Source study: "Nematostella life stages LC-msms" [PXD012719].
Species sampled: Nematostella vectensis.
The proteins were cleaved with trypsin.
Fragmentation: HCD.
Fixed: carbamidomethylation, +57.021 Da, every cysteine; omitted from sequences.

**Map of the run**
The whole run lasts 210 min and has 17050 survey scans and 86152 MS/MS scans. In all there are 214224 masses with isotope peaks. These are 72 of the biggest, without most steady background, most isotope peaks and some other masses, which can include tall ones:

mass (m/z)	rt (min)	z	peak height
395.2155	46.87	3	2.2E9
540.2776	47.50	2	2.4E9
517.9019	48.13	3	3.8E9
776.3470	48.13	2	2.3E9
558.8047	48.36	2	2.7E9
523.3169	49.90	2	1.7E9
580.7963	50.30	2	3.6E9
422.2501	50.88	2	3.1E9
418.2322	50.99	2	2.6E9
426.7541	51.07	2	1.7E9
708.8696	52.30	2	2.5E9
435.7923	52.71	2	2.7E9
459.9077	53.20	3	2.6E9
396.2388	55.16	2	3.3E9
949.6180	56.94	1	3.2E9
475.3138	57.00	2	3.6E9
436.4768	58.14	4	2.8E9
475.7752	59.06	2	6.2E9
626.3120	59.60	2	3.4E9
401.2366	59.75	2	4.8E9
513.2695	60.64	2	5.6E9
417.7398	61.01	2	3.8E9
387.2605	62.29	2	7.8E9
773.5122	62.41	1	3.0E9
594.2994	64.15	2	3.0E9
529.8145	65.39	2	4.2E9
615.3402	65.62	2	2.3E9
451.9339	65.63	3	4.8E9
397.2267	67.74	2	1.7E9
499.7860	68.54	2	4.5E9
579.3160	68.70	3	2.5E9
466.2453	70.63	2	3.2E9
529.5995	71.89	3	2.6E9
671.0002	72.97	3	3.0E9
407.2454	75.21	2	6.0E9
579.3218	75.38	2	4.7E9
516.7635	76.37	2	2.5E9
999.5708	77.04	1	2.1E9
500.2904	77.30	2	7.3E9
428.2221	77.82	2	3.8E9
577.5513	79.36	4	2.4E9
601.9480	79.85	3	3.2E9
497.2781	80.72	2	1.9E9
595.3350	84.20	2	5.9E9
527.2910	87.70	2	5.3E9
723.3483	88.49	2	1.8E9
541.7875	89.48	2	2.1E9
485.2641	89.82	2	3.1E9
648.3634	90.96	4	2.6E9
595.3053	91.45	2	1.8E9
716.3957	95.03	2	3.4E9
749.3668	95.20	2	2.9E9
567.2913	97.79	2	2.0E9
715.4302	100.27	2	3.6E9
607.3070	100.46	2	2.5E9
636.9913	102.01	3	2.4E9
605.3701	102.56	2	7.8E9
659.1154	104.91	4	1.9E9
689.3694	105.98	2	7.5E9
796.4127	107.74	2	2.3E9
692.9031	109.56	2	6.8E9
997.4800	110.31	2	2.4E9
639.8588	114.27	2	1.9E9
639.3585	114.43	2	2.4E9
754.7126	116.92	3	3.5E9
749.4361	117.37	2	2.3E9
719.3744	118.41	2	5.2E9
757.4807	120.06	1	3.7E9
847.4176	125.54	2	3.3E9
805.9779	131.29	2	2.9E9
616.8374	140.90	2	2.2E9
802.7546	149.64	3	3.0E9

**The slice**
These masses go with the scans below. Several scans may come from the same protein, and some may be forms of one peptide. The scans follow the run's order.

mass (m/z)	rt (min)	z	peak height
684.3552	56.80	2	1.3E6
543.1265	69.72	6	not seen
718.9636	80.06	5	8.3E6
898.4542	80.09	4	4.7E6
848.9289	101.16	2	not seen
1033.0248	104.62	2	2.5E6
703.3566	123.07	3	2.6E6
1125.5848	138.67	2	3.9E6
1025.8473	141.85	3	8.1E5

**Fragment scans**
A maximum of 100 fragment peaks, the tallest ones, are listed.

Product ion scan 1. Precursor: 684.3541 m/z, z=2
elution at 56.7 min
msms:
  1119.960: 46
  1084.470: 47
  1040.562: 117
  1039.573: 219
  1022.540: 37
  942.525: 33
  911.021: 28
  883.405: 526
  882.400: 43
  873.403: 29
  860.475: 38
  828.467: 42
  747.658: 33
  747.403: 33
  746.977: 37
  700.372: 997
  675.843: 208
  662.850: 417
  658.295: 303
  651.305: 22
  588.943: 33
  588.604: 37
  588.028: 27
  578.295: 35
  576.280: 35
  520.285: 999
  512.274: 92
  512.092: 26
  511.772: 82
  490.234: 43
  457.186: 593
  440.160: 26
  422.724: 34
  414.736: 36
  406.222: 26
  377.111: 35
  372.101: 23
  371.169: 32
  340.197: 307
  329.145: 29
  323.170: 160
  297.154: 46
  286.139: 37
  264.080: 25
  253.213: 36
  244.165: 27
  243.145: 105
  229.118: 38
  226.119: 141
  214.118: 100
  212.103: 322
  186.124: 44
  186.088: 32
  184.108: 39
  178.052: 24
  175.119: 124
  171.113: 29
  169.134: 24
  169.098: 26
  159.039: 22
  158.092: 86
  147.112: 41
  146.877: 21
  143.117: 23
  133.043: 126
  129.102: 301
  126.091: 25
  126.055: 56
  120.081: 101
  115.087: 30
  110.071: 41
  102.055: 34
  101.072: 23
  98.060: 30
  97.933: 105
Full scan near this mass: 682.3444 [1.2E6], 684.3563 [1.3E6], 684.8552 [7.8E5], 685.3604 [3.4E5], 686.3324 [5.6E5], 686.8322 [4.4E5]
Fragment ions:
ion	m/z
y1	175.119
y5	490.234
y7	700.372
y8	828.467
y8^2	414.736
y10	1039.573
y10^2	520.285
b2	214.118
b3	329.145
b10^2	511.772
y1-17	158.092
y8-17^2	406.222
b6-17	651.305
a2	186.124
precursor-17^2	675.843
internal PNK	340.197
b10^2 M+1	512.274
Ranking: {"[Carbamyl]-GLDPNKPLGSNGR": "70%"}
Protein: Myotrophin (NEMVEDRAFT_v1g241764, A7RZH7), if the peptide is right

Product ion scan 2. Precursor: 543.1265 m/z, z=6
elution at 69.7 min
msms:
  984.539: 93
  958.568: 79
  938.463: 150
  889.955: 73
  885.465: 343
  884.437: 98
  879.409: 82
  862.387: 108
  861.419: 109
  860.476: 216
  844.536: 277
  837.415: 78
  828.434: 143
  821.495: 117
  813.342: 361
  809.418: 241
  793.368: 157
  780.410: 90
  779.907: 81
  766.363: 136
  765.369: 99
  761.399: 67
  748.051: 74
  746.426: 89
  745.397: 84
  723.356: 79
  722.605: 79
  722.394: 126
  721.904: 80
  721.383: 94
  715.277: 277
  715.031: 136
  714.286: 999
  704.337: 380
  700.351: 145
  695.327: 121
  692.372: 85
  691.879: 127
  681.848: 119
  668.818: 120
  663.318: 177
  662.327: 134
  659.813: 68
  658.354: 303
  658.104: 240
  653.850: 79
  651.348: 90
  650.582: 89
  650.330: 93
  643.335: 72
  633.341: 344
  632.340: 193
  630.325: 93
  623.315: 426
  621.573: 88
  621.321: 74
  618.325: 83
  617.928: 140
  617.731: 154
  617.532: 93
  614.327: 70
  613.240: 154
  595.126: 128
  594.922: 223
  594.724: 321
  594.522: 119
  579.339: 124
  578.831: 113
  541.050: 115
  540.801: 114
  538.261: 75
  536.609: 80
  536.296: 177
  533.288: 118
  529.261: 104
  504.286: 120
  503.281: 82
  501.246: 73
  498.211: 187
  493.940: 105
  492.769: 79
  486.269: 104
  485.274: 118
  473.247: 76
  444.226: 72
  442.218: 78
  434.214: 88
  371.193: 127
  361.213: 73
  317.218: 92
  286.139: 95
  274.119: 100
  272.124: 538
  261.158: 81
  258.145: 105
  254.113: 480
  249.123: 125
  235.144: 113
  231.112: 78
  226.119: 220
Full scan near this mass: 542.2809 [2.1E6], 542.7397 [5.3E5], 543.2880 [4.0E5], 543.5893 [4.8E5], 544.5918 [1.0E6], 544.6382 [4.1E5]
Fragment ions:
ion	m/z
y9^2	536.296
b3	286.139
b7	722.394
a3	258.145
Ranking: {"GLDPNKPLGSN[Deamidated]GRRPIHVASDYGHLNVIQK": "20%", "GLDPN[Deamidated]KPLGSNGRRPIHVASDYGHLNVIQK": "10%", "GLDPNKPLGSNGRRPIHVASDYGHLNVIQK picked at isotope +1": "5%"}
Deamidation and a 13C precursor both add about 1 Da.
Protein: Myotrophin (NEMVEDRAFT_v1g241764, A7RZH7), if the peptide is right

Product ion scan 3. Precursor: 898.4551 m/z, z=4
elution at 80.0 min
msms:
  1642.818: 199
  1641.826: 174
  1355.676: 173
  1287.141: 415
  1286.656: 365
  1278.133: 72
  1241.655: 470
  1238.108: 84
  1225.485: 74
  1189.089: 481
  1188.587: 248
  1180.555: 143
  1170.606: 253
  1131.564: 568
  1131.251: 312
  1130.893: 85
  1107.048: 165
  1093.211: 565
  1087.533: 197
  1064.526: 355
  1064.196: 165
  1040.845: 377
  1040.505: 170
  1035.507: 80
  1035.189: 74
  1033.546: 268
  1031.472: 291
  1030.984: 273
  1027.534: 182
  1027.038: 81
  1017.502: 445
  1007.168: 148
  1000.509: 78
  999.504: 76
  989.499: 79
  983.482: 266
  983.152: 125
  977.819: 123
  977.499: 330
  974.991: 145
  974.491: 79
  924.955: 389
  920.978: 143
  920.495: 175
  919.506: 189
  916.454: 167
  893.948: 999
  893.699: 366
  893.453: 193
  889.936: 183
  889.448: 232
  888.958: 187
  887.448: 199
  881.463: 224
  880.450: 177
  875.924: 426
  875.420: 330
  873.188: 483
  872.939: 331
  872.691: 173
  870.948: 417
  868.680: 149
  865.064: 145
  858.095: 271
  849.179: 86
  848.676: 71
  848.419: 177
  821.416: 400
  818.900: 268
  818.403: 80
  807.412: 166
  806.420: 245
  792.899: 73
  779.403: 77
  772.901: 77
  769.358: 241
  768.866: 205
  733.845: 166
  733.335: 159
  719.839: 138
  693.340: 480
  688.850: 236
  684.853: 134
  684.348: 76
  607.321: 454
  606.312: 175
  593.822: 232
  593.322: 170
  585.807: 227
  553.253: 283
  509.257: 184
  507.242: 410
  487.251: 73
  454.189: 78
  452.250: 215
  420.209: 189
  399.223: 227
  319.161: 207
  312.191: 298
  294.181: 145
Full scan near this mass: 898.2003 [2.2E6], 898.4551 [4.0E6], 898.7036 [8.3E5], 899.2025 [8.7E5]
Fragment ions:
ion	m/z
y3	319.161
y4	420.209
y5	507.242
y6	606.312
y7	693.340
y8	806.420
y9	919.506
y10	1033.546
y11	1170.606
y11^2	585.807
y12	1241.655
y13	1355.676
y15^2	792.899
y16	1641.826
y16^2	821.416
y17^2	870.948
y18^2	920.495
y19^2	977.499
y20^2	1027.038
y21^2	1107.048
y22^2	1188.587
y23^2	1238.108
y24^2	1286.656
y24^3	858.095
y27^3	983.152
y29^3	1040.505
y30^3	1064.196
y31^3	1093.211
y32^3	1130.893
y32^4	848.419
y33^4	872.691
b3	312.191
b4	399.223
b8	779.403
b9	880.450
b10	1017.502
b10^2	509.257
b12^2	607.321
b13^2	688.850
b14^2	768.866
b15^2	818.403
b16^2	875.420
b17^2	924.955
b18^2	974.491
y24-17^2	1278.133
b3-18	294.181
b5-18	452.250
b10-18	999.504
b17-17^2	916.454
precursor-18^4	893.453
precursor-17^4	893.699
internal PVYCVN	733.335
b15^2 M+1	818.900
y32^4 M+1	848.676
y33^4 M+1	872.939
y33^4 M+2	873.188
b16^2 M+1	875.924
precursor-17^4 M+1	893.948
b18^2 M+1	974.991
y27^3 M+1	983.482
b10-18 M+1	1000.509
y20^2 M+1	1027.534
y29^3 M+1	1040.845
y30^3 M+1	1064.526
y22^2 M+1	1189.089
y16 M+1	1642.818
Ranking: {"TPLSATAHTHPVYCVNVVGTQNAHNLISVSTDGK picked at isotope +2": "99%"}
Protein: Cytoplasmic dynein 1 intermediate chain 2 (NEMVEDRAFT_v1g158934, A7RI29)

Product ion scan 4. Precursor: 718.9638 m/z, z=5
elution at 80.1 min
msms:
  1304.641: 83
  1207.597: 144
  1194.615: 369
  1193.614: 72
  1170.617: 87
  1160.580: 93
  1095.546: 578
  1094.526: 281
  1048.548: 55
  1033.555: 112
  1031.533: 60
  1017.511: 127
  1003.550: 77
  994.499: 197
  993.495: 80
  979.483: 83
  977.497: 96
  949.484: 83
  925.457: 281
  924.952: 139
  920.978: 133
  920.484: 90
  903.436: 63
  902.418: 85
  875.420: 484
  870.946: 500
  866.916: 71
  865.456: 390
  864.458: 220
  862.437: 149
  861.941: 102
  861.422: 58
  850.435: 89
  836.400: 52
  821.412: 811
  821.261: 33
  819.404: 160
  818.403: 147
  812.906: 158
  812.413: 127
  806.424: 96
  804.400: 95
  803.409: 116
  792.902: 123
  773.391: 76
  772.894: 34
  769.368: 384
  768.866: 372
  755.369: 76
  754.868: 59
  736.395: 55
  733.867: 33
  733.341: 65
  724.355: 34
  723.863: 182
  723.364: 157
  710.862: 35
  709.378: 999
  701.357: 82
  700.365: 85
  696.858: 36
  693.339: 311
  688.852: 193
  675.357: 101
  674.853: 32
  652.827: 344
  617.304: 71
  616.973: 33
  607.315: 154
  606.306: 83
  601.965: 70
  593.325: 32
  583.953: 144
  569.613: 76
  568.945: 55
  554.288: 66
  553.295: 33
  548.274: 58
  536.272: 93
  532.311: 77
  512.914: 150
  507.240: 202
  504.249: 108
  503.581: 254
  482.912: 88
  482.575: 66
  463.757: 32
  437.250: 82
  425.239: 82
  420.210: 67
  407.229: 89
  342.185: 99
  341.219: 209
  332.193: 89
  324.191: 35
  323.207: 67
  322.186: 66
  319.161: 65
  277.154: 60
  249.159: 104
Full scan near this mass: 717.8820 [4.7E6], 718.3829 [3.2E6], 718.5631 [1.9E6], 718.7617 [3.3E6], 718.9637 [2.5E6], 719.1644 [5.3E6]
Fragment ions:
ion	m/z
y3	319.161
y4	420.210
y5	507.240
y6	606.306
y7	693.339
y8	806.424
y10	1033.555
y11	1170.617
y15^2	792.902
y16^2	821.412
y17^2	870.946
y18^2	920.484
y19^2	977.497
b10	1017.511
b12^2	607.315
b13^2	688.852
b14^2	768.866
b14^3	512.914
b15^2	818.403
b16^2	875.420
b16^3	583.953
b17^2	924.952
b17^3	616.973
y14-17^2	733.867
y16-18^2	812.413
y16-17^2	812.906
y17-18^2	861.941
b6-18	553.295
b9-18	862.437
b16-17^2	866.916
internal NLI	341.219
b17^3 M+1	617.304
b14^2 M+1	769.368
y18^2 M+1	920.978
b17^2 M+1	925.457
Ranking: {"TPLSATAHTHPVYCVNVVGTQNAHNLISVSTDGK picked at isotope +2": "99%"}
Protein: Cytoplasmic dynein 1 intermediate chain 2 (NEMVEDRAFT_v1g158934, A7RI29)

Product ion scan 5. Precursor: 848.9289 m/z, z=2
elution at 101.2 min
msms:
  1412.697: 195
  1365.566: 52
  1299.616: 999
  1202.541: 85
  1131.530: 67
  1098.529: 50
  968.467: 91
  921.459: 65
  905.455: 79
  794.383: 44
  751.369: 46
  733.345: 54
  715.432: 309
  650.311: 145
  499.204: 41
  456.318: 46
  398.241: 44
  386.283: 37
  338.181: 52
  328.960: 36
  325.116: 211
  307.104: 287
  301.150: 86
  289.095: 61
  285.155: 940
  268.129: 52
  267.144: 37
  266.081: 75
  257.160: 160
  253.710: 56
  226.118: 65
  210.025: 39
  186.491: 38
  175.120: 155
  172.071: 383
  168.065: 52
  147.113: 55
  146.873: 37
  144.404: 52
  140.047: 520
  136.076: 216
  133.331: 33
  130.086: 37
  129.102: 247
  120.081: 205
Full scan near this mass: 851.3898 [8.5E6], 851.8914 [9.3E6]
Fragment ions:
ion	m/z
y1	175.120
y2	338.181
y8	968.467
y9	1131.530
y10	1202.541
y11	1299.616
y11^2	650.311
y12	1412.697
b2	172.071
b3	285.155
b4	398.241
b3-18	267.144
b3-17	268.129
a3	257.160
imm. Y	136.076
Ranking: {"NGILPAYSQLGNMYR": "99%"}
Protein: Uncharacterized protein (NEMVEDRAFT_v1g203192, A7RWH8)

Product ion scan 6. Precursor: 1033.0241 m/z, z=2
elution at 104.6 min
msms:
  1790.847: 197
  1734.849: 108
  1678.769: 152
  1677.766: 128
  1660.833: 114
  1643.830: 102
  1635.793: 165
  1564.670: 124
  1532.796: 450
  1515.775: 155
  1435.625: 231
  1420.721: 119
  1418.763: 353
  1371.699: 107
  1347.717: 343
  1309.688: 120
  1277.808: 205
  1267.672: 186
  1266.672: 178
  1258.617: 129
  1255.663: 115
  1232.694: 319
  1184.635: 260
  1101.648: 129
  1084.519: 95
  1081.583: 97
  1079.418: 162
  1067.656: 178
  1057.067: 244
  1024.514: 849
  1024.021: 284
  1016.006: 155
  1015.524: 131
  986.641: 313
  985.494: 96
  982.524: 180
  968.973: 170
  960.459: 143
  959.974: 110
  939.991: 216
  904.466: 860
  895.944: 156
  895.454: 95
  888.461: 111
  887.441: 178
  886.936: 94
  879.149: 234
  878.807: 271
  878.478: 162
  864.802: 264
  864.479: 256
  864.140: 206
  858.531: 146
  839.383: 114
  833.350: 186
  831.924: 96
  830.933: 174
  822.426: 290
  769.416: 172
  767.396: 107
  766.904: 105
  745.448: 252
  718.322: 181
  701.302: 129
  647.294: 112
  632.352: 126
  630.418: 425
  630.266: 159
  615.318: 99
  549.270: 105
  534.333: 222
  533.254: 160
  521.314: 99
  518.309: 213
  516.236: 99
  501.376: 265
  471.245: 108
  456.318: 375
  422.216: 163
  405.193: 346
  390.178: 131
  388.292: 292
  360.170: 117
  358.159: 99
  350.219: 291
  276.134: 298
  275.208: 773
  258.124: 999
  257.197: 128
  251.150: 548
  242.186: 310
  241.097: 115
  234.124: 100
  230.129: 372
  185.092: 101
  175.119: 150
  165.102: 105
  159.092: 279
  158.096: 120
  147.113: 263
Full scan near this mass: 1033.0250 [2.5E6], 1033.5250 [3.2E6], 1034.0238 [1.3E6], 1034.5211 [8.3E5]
Fragment ions:
ion	m/z
y1	147.113
y2	275.208
y3	388.292
y4	501.376
y5	630.418
y6	745.448
y7	858.531
y9	1101.648
y10	1232.694
y11	1347.717
y12	1418.763
y13	1532.796
y13^2	766.904
y14^2	830.933
y15^2	904.466
y16^2	939.991
b2	258.124
b3	405.193
b4	533.254
b5	647.294
b6	718.322
b7	833.350
b9	1079.418
b12	1435.625
b13	1564.670
b14	1677.766
b14^2	839.383
b15	1790.847
b16^2	959.974
y2-18	257.197
y13-17	1515.775
y14-17	1643.830
y14-17^2	822.426
y15-18^2	895.454
y15-17^2	895.944
b5-17	630.266
b6-17	701.302
a2	230.129
precursor-18^2	1024.021
precursor-17^2	1024.514
internal KI	242.186
internal FQ	276.134
internal IDE	358.159
internal FQN	390.178
internal IDEL	471.245
imm. W	159.092
b14 M+1	1678.769
Ranking: {"WAFQNADMDKIDELLKK": "99%"}
Protein: Myotrophin (NEMVEDRAFT_v1g241764, A7RZH7)

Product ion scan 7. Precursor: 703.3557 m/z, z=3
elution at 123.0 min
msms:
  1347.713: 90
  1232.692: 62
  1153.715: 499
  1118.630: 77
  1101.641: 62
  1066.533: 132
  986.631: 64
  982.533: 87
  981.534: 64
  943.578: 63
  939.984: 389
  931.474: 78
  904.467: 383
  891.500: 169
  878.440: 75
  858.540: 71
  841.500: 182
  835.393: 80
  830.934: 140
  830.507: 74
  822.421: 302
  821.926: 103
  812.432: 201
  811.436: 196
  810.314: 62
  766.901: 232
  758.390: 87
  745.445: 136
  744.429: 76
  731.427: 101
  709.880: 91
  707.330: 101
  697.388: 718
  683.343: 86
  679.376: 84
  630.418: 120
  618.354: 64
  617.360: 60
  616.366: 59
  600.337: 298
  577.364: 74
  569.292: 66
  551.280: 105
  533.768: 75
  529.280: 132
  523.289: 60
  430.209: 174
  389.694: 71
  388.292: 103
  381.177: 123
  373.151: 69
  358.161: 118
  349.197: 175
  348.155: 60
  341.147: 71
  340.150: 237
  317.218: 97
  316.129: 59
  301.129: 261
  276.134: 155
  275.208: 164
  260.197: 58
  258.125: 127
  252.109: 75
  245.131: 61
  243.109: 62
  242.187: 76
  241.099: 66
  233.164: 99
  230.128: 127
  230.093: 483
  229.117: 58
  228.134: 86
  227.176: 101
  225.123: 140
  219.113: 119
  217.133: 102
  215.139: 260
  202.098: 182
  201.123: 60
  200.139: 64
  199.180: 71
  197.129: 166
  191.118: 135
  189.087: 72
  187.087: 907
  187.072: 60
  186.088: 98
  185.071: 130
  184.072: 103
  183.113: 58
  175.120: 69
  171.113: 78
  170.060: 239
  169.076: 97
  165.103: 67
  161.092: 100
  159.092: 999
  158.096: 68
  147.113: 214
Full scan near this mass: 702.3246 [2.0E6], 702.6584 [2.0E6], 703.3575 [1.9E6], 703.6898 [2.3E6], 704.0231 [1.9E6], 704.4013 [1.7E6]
Against scan 6, the neutral mass is about 43.01 Da heavier. The peaks in common include scan 6's y6, y9, y10, y11, y13^2, y14^2, y15^2 and y16^2. Moved by the same mass: scan 6's b2 to 301.129.
Fragment ions:
ion	m/z
y1	147.113
y2	275.208
y3	388.292
y5	630.418
y6	745.445
y8	986.631
y9	1101.641
y10	1232.692
y11	1347.713
y12^2	709.880
y13^2	766.901
y14^2	830.934
y15^2	904.467
y16^2	939.984
b1	230.093
b2	301.129
y7-17	841.500
y13-17^2	758.390
y14-18^2	821.926
y14-17^2	822.421
y16-17^2	931.474
a1	202.098
internal IDE-18	340.150
internal IDE	358.161
imm. W	159.092
Ranking: {"[Carbamyl]-WAFQNADMDKIDELLKK": "85%"}
Protein: Myotrophin (NEMVEDRAFT_v1g241764, A7RZH7)

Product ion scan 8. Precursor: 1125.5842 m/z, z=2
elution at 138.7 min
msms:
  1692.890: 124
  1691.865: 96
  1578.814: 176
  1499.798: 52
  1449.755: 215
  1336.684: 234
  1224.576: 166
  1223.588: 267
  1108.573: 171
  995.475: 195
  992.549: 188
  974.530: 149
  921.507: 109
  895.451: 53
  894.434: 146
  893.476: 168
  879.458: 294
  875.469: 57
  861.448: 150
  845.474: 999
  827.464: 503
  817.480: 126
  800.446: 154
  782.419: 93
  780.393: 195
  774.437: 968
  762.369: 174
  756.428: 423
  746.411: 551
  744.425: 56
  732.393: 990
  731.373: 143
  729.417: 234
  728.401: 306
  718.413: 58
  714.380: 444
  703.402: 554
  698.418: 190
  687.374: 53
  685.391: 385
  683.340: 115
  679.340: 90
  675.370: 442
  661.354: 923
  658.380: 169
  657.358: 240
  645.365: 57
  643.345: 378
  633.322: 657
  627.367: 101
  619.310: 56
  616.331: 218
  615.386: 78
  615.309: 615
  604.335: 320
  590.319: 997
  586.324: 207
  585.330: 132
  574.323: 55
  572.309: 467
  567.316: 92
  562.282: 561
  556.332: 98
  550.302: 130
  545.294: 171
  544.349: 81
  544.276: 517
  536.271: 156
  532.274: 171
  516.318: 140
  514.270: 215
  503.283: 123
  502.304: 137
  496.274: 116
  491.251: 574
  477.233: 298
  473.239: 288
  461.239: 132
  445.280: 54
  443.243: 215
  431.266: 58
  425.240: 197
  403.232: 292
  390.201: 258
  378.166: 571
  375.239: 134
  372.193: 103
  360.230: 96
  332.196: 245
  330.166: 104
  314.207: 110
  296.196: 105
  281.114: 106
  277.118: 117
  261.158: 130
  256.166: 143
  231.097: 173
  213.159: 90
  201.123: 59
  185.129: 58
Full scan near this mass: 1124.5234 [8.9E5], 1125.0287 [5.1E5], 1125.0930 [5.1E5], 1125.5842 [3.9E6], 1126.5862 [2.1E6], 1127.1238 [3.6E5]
Fragment ions: none made
Ranking: not identified

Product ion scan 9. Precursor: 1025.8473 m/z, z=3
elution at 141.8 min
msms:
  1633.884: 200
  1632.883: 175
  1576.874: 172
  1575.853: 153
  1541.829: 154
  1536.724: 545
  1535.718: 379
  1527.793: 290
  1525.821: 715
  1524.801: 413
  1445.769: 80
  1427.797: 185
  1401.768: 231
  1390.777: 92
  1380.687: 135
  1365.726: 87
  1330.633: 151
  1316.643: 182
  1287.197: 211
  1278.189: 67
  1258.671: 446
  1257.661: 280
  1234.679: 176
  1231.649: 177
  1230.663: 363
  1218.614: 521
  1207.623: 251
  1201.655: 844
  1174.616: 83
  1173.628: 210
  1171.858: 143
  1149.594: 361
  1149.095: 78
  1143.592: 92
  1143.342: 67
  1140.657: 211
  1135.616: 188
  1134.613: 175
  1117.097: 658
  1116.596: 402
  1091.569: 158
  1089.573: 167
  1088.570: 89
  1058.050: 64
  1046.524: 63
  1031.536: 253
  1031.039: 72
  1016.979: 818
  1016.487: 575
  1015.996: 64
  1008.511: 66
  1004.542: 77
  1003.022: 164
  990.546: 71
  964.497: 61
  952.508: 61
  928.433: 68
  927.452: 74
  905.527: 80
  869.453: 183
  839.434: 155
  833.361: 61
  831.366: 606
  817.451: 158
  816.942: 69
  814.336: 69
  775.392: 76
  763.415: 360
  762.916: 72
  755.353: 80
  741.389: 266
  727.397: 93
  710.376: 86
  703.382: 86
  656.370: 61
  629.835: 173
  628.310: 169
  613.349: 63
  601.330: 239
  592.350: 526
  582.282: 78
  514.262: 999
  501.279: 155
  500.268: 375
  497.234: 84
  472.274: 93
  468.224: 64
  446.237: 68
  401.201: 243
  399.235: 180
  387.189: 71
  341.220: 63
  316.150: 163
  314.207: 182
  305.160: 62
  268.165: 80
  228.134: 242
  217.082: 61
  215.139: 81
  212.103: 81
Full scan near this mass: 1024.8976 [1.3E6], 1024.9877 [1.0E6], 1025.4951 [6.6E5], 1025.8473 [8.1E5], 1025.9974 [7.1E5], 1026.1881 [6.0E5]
Fragment ions:
ion	m/z
y8	990.546
y10	1201.655
y10^2	601.330
y12	1401.768
b5	628.310
b6	741.389
b7	869.453
y17-17^2	964.497
b16-18^2	928.433
Ranking: {"HVDYLIQCTNTDNVSIPNLAEILFER picked at isotope +1": "55%"}
Protein: ENTH domain-containing protein (NEMVEDRAFT_v1g129318, A7SS14), if the peptide is right

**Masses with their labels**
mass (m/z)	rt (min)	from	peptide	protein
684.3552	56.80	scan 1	[Carbamyl]-GLDPNKPLGSNGR (uncertain)	Myotrophin (A7RZH7), if the peptide is right
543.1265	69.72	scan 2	GLDPNKPLGSN[Deamidated]GRRPIHVASDYGHLNVIQK (only a guess)	Myotrophin (A7RZH7), if the peptide is right
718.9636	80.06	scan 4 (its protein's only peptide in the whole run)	TPLSATAHTHPVYCVNVVGTQNAHNLISVSTDGK picked at isotope +2	Cytoplasmic dynein 1 intermediate chain 2 (A7RI29) (rests on one peptide)
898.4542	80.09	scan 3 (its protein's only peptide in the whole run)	TPLSATAHTHPVYCVNVVGTQNAHNLISVSTDGK picked at isotope +2	Cytoplasmic dynein 1 intermediate chain 2 (A7RI29) (rests on one peptide)
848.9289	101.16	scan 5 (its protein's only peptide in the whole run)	NGILPAYSQLGNMYR	Uncharacterized protein (A7RWH8) (rests on one peptide)
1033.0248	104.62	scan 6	WAFQNADMDKIDELLKK	Myotrophin (A7RZH7)
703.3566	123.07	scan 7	[Carbamyl]-WAFQNADMDKIDELLKK	Myotrophin (A7RZH7)
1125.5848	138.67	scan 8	unlabelled	-
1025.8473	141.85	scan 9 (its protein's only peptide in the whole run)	HVDYLIQCTNTDNVSIPNLAEILFER picked at isotope +1 (uncertain)	ENTH domain-containing protein (A7SS14), if the peptide is right (rests on one peptide)